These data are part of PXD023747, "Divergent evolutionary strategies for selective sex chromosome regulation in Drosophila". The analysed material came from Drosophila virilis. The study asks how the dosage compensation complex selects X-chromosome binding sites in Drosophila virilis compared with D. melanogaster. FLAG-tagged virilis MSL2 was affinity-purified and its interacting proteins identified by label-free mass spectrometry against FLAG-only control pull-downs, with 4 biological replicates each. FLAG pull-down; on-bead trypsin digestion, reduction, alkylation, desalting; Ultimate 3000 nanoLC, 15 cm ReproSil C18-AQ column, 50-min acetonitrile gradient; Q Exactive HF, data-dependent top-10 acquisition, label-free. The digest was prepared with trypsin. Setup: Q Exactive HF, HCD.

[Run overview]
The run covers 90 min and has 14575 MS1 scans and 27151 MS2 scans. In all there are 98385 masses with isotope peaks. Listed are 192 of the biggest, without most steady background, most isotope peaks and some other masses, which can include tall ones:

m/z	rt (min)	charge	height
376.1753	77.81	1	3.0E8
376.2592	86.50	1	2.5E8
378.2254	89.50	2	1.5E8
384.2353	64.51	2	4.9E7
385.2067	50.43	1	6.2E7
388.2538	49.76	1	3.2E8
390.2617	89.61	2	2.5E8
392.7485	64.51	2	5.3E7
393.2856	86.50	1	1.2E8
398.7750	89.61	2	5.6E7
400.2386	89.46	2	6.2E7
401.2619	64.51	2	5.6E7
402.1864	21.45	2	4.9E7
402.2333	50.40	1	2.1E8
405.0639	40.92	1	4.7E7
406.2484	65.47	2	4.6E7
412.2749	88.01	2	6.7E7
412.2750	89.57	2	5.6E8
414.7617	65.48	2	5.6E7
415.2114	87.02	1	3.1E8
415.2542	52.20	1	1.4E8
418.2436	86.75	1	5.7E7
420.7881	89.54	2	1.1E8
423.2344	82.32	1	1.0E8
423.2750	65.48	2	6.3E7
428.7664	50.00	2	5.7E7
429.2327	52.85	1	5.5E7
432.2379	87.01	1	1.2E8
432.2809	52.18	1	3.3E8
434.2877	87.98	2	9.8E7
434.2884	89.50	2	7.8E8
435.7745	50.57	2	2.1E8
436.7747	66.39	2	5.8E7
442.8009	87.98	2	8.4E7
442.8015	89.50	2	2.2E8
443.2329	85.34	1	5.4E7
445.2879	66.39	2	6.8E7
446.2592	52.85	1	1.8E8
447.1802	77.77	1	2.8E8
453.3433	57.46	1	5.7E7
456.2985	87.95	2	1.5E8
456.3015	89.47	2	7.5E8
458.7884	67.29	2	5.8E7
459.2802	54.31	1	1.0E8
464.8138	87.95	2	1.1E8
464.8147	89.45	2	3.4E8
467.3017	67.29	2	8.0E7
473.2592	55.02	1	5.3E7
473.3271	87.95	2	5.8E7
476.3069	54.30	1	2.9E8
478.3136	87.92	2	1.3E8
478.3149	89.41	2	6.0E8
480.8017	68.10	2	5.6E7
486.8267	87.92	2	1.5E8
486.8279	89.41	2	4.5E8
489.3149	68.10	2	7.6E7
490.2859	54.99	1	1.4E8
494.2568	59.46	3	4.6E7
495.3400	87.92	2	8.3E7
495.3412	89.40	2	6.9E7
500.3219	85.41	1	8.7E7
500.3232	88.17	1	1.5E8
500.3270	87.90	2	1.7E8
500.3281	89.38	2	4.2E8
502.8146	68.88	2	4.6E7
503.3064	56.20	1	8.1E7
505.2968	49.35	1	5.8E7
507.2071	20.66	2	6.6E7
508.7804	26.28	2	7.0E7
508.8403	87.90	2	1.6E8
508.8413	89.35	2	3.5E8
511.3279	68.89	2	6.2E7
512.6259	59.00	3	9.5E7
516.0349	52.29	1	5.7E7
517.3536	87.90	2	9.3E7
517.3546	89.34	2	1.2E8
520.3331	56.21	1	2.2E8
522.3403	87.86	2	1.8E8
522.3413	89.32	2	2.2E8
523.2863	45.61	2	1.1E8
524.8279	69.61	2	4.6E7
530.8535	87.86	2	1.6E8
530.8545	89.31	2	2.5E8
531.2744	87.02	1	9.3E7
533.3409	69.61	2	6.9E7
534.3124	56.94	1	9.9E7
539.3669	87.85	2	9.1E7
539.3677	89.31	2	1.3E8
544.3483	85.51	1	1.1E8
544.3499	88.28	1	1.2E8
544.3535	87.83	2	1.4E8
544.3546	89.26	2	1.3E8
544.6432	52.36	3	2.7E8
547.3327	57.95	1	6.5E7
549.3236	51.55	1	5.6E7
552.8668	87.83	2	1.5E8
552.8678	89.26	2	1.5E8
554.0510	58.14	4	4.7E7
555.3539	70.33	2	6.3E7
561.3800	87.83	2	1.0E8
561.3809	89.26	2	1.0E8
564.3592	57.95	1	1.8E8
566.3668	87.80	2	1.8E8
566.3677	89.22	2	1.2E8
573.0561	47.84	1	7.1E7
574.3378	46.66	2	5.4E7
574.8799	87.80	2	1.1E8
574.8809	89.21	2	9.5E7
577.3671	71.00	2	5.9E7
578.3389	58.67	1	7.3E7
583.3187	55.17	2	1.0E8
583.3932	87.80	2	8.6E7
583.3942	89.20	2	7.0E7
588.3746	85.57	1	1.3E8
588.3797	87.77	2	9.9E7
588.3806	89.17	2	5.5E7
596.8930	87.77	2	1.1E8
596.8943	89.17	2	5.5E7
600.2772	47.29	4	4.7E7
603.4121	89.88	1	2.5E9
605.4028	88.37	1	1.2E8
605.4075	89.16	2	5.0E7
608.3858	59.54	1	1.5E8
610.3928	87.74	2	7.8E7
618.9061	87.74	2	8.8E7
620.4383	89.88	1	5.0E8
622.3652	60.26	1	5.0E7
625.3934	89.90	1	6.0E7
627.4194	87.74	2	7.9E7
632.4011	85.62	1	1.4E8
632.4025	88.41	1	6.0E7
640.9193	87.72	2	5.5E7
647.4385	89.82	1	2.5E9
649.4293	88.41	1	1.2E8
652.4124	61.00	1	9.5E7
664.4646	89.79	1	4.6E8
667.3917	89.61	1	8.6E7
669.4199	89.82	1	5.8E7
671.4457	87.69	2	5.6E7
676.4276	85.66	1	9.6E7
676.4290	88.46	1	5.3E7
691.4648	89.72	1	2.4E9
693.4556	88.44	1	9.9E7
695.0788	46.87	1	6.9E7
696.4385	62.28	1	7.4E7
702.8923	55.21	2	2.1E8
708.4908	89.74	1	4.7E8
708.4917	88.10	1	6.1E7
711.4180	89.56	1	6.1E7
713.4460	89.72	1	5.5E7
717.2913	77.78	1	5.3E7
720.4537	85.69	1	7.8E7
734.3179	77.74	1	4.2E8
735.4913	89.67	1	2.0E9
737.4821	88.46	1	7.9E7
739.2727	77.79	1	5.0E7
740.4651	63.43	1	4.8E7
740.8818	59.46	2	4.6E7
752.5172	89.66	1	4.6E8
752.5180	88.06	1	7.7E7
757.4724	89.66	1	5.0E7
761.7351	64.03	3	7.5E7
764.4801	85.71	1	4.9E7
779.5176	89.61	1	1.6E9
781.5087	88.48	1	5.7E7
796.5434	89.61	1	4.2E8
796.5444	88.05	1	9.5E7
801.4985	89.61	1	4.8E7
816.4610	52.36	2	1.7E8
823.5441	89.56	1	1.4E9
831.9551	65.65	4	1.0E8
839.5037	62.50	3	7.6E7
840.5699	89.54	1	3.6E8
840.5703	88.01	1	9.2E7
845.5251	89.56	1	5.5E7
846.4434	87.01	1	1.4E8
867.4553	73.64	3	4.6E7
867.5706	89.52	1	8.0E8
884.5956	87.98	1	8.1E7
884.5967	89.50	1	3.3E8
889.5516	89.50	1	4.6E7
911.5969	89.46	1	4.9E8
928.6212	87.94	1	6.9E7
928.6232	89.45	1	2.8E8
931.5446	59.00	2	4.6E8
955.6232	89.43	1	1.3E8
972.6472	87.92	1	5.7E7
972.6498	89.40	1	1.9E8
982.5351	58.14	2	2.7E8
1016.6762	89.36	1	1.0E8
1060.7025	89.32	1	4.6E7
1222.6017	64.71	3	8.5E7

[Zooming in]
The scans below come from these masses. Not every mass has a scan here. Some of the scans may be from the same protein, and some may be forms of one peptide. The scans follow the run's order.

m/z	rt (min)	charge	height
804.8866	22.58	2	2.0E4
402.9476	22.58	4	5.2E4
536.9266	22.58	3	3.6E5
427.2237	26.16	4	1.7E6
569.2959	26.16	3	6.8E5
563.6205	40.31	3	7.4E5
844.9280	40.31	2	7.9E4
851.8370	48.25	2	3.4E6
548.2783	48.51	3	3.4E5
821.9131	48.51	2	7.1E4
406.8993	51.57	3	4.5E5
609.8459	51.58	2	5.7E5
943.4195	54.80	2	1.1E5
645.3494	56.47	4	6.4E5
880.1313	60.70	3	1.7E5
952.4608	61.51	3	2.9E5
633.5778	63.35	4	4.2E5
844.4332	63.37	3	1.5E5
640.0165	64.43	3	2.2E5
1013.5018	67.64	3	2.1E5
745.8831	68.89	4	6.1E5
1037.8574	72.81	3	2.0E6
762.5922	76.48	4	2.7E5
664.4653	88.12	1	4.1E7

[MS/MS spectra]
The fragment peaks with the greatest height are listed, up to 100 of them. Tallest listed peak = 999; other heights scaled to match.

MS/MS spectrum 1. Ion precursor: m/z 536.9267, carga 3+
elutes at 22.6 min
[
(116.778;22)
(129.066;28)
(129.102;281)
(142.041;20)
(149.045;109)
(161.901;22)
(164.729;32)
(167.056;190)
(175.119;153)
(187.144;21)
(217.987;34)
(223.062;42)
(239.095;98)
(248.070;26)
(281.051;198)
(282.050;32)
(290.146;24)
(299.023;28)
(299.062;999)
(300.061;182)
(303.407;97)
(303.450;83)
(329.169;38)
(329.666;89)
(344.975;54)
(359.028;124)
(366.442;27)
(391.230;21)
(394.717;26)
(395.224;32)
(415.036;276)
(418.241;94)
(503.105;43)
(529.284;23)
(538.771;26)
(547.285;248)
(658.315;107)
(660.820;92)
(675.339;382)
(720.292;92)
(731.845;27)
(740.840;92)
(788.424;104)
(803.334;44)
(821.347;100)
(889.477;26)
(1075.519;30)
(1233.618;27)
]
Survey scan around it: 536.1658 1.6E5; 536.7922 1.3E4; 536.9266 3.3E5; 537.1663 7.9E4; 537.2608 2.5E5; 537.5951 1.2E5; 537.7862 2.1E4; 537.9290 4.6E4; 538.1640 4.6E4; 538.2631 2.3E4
Ranking:
* KC[Carbamidomethyl]SGTGETIQEKDR (confidence 0.99)
Labelled peaks:
y1 175.119
y2 290.146
y3 418.241
y4 547.285
y5 675.339
y6 788.424
y6++ 394.717
y7 889.477
y9 1075.519
y11 1233.618
y12++ 660.820
y13++ 740.840
b7 720.292
b8 821.347
y5-NH3 658.315
y5-H2O++ 329.169
y5-NH3++ 329.666
y13-H2O++ 731.845
b8-H2O 803.334

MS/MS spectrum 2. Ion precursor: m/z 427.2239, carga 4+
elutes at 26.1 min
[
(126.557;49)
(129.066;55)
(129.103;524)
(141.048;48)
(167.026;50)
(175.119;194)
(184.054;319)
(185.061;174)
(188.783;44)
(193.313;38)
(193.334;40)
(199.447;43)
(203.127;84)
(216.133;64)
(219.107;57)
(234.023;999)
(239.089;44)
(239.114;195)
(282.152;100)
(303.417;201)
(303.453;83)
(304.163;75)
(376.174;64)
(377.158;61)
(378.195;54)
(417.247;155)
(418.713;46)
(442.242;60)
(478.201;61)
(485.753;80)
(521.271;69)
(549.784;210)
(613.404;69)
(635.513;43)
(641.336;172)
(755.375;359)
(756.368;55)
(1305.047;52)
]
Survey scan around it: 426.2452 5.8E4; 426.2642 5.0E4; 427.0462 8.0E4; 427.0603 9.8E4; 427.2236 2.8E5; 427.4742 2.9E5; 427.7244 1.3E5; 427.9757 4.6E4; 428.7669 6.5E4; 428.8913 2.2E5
Ranking:
* QQHTLGASKNSHLER (confidence 0.99)
Labelled peaks:
y1 175.119
y2 304.163
y3 417.247
y5 641.336
y6 755.375
y6++ 378.195
y7++ 442.242
y8++ 485.753
y9++ 521.271
y10++ 549.784
b2-H2O 239.114
b3-H2O 376.174
b3-NH3 377.158
b4-NH3 478.201

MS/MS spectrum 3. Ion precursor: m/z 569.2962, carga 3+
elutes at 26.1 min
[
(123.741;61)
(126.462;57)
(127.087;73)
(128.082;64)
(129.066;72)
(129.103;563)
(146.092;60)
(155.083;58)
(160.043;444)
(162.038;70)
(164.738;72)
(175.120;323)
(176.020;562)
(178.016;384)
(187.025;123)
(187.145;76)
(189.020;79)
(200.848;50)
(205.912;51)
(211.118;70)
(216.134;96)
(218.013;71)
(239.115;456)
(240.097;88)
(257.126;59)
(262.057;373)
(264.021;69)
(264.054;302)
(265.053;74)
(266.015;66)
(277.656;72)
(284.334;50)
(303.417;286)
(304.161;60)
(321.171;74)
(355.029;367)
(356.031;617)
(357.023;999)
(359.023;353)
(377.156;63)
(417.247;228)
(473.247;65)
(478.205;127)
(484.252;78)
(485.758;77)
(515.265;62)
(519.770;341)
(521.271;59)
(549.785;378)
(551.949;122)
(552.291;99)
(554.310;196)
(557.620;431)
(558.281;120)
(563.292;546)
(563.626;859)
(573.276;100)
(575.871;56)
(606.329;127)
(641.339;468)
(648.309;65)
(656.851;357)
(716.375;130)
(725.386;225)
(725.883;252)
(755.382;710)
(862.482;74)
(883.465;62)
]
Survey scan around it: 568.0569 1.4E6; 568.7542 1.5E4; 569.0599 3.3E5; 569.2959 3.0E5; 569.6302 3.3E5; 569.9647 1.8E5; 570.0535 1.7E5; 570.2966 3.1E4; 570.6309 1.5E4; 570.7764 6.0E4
Same neutral mass as scan 2, at another charge and at about the same time. Shared peaks include scan 2's y1, y2, y3, y5, y6, y8++, y9++ and y10++.
Ranking:
* QQHTLGASKNSHLER (confidence 0.99)
Labelled peaks:
y1 175.120
y2 304.161
y3 417.247
y4 554.310
y4++ 277.656
y5 641.339
y5++ 321.171
y6 755.382
y7 883.465
y8++ 485.758
y9++ 521.271
y10++ 549.785
y11++ 606.329
y12++ 656.851
y13++ 725.386
b2 257.126
y13-H2O++ 716.375
b2-H2O 239.115
b2-NH3 240.097
b3-NH3 377.156
b4-NH3 478.205
b6-NH3 648.309
precursor-H2O+++ 563.292
precursor-NH3+++ 563.626
internal-GA 129.066
internal-SK 216.134
y13++ isotope 725.883

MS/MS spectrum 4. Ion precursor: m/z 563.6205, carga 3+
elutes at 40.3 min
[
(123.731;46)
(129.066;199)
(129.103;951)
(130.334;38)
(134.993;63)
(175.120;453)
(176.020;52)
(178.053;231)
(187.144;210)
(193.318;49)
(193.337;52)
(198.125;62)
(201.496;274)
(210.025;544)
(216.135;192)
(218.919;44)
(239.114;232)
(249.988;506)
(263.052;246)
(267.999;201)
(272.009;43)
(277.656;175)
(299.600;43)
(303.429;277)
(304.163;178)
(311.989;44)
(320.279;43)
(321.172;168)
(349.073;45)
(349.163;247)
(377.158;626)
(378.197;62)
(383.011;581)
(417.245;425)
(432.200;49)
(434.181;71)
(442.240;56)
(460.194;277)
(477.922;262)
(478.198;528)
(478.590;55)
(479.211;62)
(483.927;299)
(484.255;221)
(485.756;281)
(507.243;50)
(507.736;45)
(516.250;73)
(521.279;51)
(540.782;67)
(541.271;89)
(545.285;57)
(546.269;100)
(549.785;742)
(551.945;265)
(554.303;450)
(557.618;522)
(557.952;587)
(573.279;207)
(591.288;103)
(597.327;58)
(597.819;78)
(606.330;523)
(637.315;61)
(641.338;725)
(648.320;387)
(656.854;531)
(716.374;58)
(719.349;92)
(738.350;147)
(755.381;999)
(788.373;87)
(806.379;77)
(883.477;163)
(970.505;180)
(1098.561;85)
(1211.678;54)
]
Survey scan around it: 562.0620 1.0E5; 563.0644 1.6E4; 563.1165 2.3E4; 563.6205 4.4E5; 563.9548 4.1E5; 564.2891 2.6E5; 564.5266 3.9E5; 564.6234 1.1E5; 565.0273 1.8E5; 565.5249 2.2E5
Compared with scan 2, this peptide measures about 17.03 Da lighter. Recurring here: that scan's y3, y5, y6, y6++, y7++, y8++, y9++ and y10++.
Ranking:
* [Gln->pyro-Glu]-QQHTLGASKNSHLER (confidence 0.99)
Labelled peaks:
y1 175.120
y2 304.163
y3 417.245
y4 554.303
y4++ 277.656
y5 641.338
y5++ 321.172
y6 755.381
y6++ 378.197
y7 883.477
y7++ 442.240
y8 970.505
y8++ 485.756
y9++ 521.279
y10 1098.561
y10++ 549.785
y11++ 606.330
y12++ 656.854
y13+++ 483.927
b3 377.158
b4 478.198
b5 591.288
b6 648.320
b7 719.349
b8 806.379
y6-NH3 738.350
y10-H2O++ 540.782
y10-NH3++ 541.271
y11-H2O++ 597.327
y11-NH3++ 597.819
y13-H2O++ 716.374
b4-H2O 460.194
b5-H2O 573.279
b8-H2O 788.373
b10-NH3++ 516.250
a3 349.163
precursor-H2O+++ 557.618
precursor-NH3+++ 557.952
internal-GA 129.066
internal-SK-H2O 198.125
internal-SK 216.135
internal-HT 239.114

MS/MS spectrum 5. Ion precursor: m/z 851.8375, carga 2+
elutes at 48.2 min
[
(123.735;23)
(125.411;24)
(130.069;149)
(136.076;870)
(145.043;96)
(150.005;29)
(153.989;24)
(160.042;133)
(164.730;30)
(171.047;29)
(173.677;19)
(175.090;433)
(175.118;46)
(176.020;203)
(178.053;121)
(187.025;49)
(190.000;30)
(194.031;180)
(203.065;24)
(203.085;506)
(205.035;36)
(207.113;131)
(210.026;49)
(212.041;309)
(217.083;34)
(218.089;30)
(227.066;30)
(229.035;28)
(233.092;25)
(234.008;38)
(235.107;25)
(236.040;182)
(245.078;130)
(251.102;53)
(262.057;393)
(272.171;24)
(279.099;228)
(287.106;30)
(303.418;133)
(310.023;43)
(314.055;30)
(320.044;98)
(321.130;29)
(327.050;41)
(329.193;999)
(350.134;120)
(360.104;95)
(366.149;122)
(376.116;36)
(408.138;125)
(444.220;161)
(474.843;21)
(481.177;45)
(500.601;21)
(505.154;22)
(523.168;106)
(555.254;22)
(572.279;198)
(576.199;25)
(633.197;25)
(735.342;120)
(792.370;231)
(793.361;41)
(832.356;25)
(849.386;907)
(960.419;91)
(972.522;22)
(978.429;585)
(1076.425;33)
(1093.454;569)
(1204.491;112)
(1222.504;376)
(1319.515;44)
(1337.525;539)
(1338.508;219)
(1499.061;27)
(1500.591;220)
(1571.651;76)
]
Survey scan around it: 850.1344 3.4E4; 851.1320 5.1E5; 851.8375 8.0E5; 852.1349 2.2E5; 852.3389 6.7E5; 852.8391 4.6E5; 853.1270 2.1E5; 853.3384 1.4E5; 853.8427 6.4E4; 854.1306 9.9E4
Ranking:
* MAYDEDEGGYQDGPR (confidence 0.99)
Labelled peaks:
y1 175.118
y2 272.171
y3 329.193
y4 444.220
y5 572.279
y6 735.342
y7 792.370
y8 849.386
y9 978.429
y10 1093.454
y11 1222.504
y12 1337.525
y13 1500.591
b2 203.085
b3 366.149
b4 481.177
y5-NH3 555.254
y8-NH3 832.356
y9-H2O 960.419
y10-NH3 1076.425
y11-H2O 1204.491
y12-H2O 1319.515
a2 175.090
internal-AY-CO 207.113
internal-DE-CO 217.083
internal-DE-H2O 227.066
internal-AY 235.107
internal-DE 245.078
internal-YD-CO 251.102
internal-YD 279.099
internal-AYD 350.134
internal-DED 360.104
internal-YDE 408.138
internal-YDED 523.168
Imm-Y 136.076

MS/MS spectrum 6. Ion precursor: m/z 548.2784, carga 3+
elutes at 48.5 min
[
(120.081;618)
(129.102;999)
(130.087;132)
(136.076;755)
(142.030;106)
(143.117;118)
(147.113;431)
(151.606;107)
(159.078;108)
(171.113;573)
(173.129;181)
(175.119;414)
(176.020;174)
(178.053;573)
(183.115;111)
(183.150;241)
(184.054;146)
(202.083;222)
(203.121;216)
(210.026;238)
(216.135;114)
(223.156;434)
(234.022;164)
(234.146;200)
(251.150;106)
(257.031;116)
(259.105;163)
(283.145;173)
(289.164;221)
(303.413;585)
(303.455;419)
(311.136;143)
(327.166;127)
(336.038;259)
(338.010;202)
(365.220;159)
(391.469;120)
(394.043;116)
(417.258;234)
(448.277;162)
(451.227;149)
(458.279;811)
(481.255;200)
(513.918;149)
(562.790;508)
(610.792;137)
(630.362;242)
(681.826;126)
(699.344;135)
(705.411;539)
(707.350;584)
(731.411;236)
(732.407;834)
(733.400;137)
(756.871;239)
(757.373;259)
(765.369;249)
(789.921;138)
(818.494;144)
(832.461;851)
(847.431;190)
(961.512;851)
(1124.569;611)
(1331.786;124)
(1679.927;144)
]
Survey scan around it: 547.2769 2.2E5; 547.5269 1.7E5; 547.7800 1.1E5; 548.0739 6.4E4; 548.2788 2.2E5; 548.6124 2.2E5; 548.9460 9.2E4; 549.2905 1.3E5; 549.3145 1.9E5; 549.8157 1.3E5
Ranking:
* IGSNFYETTNVKNR (confidence 0.99)
Labelled peaks:
y1 175.119
y2 289.164
y3 417.258
y5 630.362
y6 731.411
y7 832.461
y8 961.512
y8++ 481.255
y9 1124.569
y9++ 562.790
y13++ 765.369
b2 171.113
y13-NH3++ 756.871
a2 143.117
internal-GSN 259.105
Imm-F 120.081
Imm-Y 136.076
y13-NH3++ isotope 757.373

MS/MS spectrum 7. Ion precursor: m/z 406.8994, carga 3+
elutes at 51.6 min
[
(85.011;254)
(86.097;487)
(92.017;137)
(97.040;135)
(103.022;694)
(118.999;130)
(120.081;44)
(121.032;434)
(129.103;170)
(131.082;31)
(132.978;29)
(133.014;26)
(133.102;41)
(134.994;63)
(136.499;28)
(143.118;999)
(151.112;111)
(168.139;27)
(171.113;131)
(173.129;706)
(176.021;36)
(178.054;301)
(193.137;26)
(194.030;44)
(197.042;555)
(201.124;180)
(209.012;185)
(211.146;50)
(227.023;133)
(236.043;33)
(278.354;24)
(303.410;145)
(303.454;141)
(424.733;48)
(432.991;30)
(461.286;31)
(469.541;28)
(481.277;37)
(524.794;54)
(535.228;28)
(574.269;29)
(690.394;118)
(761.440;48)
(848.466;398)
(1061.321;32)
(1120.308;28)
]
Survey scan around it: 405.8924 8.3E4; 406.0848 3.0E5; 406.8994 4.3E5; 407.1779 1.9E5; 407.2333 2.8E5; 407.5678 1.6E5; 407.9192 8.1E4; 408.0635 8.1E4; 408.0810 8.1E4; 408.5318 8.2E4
Ranking:
* GISLSATQWKK (confidence 0.99)
Labelled peaks:
y3 461.286
y5 690.394
y6 761.440
y7 848.466
y7++ 424.733
y8++ 481.277
y9++ 524.794
b2 171.113
y1-H2O 129.103
a2 143.118
Imm-L/I 86.097

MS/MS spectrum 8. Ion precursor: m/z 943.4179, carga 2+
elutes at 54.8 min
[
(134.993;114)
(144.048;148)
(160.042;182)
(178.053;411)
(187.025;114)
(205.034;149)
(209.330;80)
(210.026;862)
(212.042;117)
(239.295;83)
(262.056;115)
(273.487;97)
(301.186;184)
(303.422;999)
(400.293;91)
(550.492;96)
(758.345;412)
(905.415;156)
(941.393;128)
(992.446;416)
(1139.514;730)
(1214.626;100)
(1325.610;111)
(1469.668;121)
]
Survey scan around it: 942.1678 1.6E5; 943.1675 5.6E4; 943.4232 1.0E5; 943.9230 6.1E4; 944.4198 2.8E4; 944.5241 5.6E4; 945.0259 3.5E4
Ranking:
* ASSNGGSSVFSFGGGNGDGPK (confidence 0.90)
Labelled peaks:
y3 301.186
y9 758.345
y10 905.415
y11 992.446
y12 1139.514
y14 1325.610
y16 1469.668

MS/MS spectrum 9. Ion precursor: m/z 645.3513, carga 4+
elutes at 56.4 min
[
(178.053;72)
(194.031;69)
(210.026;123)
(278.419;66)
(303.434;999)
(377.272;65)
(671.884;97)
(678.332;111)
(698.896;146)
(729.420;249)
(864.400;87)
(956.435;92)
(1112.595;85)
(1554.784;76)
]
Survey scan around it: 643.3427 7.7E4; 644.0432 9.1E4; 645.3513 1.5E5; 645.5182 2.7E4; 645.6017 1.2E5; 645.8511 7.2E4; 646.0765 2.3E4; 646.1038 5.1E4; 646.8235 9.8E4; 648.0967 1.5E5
Ranking:
* VKETGYYDLLGVKPNATPDELKK (confidence 0.60)
Labelled peaks:
y6 729.420
y10 1112.595
y13++ 698.896
b8 956.435

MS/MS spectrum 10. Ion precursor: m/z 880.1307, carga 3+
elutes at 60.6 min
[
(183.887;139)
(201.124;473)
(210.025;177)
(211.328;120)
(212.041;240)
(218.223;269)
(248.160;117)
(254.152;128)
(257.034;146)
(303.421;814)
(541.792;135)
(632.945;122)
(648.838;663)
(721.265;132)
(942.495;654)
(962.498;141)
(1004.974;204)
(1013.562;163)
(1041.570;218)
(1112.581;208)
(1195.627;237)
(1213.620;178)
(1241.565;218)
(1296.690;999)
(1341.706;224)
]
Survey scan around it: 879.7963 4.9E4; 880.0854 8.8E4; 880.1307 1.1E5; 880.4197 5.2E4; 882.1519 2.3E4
Ranking:
* TLDDRDLLVATQPGEVIRHEMTK via the M+1 peak (confidence 0.90)
Labelled peaks:
y2 248.160
y8 1013.562
y11 1296.690
y11++ 648.838
b8 942.495
b9 1041.570
b10 1112.581
b11 1213.620
b12 1341.706
b21++ 1195.627

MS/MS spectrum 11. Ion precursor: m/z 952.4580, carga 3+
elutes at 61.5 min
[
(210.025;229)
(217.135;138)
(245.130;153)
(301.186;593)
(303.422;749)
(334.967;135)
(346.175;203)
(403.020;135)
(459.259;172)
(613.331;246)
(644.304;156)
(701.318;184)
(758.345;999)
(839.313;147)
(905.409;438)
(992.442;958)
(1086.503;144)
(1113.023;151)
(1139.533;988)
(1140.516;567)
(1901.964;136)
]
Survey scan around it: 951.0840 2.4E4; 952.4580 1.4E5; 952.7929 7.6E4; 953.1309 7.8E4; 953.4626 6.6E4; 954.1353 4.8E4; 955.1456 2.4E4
Compared with scan 8, this peptide measures about 969.53 Da heavier. Recurring here: scan 8's y3, y9, y10, y11 and y12.
Ranking:
* ATPFTLPNKASSNGGSSVFSFGGGNGDGPK (confidence 0.90)
Labelled peaks:
y3 301.186
y7 644.304
y8 701.318
y9 758.345
y10 905.409
y11 992.442
y12 1139.533
y24++ 1113.023
b6-H2O 613.331
internal-PF-CO 217.135
internal-PF 245.130
internal-TPF 346.175
internal-PFTL 459.259

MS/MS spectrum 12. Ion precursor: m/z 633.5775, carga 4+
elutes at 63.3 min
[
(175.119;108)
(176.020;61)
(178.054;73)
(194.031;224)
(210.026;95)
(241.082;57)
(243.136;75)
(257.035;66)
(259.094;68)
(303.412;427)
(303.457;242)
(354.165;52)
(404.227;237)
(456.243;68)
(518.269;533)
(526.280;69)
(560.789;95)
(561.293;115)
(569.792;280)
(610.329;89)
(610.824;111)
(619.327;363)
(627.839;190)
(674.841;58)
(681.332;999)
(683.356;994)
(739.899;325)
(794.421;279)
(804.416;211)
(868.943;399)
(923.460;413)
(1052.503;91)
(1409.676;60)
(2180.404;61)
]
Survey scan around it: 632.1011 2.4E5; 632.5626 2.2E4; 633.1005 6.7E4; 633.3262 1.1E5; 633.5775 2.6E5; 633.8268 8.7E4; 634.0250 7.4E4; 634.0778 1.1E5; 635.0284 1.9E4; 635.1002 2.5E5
Ranking:
* RGKDVVHQMSVQLEELYNGATR via the M+1 peak (confidence 0.99)
Labelled peaks:
y1 175.119
y4 404.227
y5 518.269
y6 681.332
y7 794.421
y8 923.460
y9 1052.503
b9++ 526.280
b10++ 569.792
b11++ 619.327
b12++ 683.356
b13++ 739.899
b14++ 804.416
b15++ 868.943
b10-H2O++ 560.789
b11-H2O++ 610.329
b12-NH3++ 674.841
internal-EE-H2O 241.082
internal-LE 243.136
internal-EE 259.094
b10-H2O++ isotope 561.293

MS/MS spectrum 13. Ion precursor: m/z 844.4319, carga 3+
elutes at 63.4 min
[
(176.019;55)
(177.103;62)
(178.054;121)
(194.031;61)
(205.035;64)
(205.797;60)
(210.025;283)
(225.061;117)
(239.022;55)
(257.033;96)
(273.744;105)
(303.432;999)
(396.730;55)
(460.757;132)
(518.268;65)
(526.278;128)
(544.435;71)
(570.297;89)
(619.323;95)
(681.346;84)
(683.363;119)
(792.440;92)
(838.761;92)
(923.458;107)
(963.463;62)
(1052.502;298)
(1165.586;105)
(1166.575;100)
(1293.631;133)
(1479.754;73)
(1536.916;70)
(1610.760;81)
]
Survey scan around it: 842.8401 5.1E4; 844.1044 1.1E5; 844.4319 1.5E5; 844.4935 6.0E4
Ranking:
* RGKDVVHQMSVQLEELYNGATR via the M+1 peak (confidence 0.90)
Labelled peaks:
y5 518.268
y8 923.458
y9 1052.502
y10 1165.586
y11 1293.631
y13 1479.754
y14 1610.760
b7 792.440
b7++ 396.730
b8++ 460.757
b9++ 526.278
b11++ 619.323
b12++ 683.363

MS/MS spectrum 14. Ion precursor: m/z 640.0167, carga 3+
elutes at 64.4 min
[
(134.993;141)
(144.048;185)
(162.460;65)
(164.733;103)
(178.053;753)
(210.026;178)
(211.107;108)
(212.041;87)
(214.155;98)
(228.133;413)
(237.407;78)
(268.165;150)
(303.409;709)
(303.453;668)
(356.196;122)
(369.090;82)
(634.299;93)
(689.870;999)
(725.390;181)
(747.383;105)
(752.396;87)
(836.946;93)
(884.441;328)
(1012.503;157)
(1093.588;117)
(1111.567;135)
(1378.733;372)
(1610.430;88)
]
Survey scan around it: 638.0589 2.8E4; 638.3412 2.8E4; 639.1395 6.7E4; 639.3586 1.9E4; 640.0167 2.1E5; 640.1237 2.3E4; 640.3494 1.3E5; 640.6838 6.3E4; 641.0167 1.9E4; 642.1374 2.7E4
Ranking:
* VQQIAPGIVQHIEQVCR (confidence 0.99)
Labelled peaks:
y5 634.299
y6 747.383
y7 884.441
y8 1012.503
y9 1111.567
y12 1378.733
y12++ 689.870
y13++ 725.390
b2 228.133
b3 356.196
y15-H2O++ 836.946
b2-NH3 211.107
internal-PGI 268.165

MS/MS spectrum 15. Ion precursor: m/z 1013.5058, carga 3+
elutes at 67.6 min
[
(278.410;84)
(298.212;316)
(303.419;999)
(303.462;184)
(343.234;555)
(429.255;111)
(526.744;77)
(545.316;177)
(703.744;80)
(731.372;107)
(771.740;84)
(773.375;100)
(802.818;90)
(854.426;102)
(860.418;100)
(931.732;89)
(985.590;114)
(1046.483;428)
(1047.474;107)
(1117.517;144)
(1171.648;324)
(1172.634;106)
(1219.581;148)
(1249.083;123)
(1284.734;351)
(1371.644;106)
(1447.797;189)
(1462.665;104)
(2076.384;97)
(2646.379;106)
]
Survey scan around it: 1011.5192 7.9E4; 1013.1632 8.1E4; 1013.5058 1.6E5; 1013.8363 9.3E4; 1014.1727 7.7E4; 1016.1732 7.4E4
Ranking:
* LALMLSSLRGEIYQDETAADEADAMPVK via the M+1 peak (confidence 0.85)
* LALMLSSLRGEIYQ[Deamidated]DETAADEADAMPVK (confidence 0.05)
Labelled peaks (top candidate):
y3 343.234
y5 545.316
y7 731.372
y8 860.418
y10 1046.483
y11 1117.517
b3 298.212
b4 429.255
b9 985.590
b11 1171.648
b12 1284.734
b13 1447.797

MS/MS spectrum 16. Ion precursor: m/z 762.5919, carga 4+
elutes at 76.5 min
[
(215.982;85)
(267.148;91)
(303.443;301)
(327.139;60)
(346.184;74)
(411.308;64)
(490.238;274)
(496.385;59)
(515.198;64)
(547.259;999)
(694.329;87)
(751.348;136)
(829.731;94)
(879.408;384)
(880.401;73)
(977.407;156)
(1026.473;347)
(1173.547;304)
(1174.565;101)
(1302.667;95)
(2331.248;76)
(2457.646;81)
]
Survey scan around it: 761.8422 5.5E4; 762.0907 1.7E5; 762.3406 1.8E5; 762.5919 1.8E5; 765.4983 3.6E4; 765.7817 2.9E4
Ranking:
* GGADSGDFRNPMDFFEKFFGAGFGGSGGGR via the M+3 peak (confidence 0.90)
Labelled peaks:
y4 346.184
y6 490.238
y7 547.259
y8 694.329
y9 751.348
y11 879.408
y12 1026.473
y13 1173.547
b10 977.407

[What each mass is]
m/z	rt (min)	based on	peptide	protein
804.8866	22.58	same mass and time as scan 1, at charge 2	KC[Carbamidomethyl]SGTGETIQEKDR	Uncharacterized protein (B4M6B5)
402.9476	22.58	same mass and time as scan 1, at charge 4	KC[Carbamidomethyl]SGTGETIQEKDR	Uncharacterized protein (B4M6B5)
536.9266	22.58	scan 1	KC[Carbamidomethyl]SGTGETIQEKDR	Uncharacterized protein (B4M6B5)
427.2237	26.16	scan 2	QQHTLGASKNSHLER	Uncharacterized protein (B4M473)
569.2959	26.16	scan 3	QQHTLGASKNSHLER	Uncharacterized protein (B4M473)
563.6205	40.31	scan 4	[Gln->pyro-Glu]-QQHTLGASKNSHLER	Uncharacterized protein (B4M473)
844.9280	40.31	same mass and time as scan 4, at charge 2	[Gln->pyro-Glu]-QQHTLGASKNSHLER	Uncharacterized protein (B4M473)
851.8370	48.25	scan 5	MAYDEDEGGYQDGPR	Uncharacterized protein (B4M6B5)
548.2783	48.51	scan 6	IGSNFYETTNVKNR	Nucleolar GTP-binding protein 2 (B4LQ36)
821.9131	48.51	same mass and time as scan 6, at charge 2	IGSNFYETTNVKNR	Nucleolar GTP-binding protein 2 (B4LQ36)
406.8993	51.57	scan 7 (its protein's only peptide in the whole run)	GISLSATQWKK	Transcriptional coactivator p15 (PC4) C-terminal domain-containing protein (B4LUB6) (rests on one peptide)
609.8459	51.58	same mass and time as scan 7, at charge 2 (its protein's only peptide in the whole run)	GISLSATQWKK	Transcriptional coactivator p15 (PC4) C-terminal domain-containing protein (B4LUB6) (rests on one peptide)
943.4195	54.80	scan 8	ASSNGGSSVFSFGGGNGDGPK	Uncharacterized protein (B4M473)
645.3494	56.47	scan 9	VKETGYYDLLGVKPNATPDELKK (uncertain)	Uncharacterized protein (B4M6B5), if the peptide is right
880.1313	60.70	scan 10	TLDDRDLLVATQPGEVIRHEMTK via the M+1 peak	Uncharacterized protein (B4M6B5)
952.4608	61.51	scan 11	ATPFTLPNKASSNGGSSVFSFGGGNGDGPK	Uncharacterized protein (B4M473)
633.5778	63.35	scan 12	RGKDVVHQMSVQLEELYNGATR via the M+1 peak	Uncharacterized protein (B4M6B5)
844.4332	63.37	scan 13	RGKDVVHQMSVQLEELYNGATR via the M+1 peak	Uncharacterized protein (B4M6B5)
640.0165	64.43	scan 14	VQQIAPGIVQHIEQVCR	Uncharacterized protein (B4M6B5)
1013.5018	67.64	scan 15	LALMLSSLRGEIYQDETAADEADAMPVK via the M+1 peak	Uncharacterized protein (B4M473)
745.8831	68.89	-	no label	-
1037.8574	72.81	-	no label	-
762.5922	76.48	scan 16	GGADSGDFRNPMDFFEKFFGAGFGGSGGGR via the M+3 peak	Uncharacterized protein (B4M6B5)
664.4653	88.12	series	probably an ethoxylated polymer, one of a series 44.026 Da apart in neutral mass	-

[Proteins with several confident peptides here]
- Scans 1, 5, 10, 12, 13, 14 and 16: 6 peptides of Uncharacterized protein (Dvir\GJ10422, B4M6B5). These scans cover residues 75-104, 109-130, 168-198, 285-307 and 382-396 of its 403 residues. Scan 9 may belong here too.
- Scans 2, 3, 4, 8, 11 and 15: 4 peptides of Uncharacterized protein (Dvir\GJ10887, B4M473). These scans cover residues 503-517, 523-550 and 686-715 of its 1031 residues.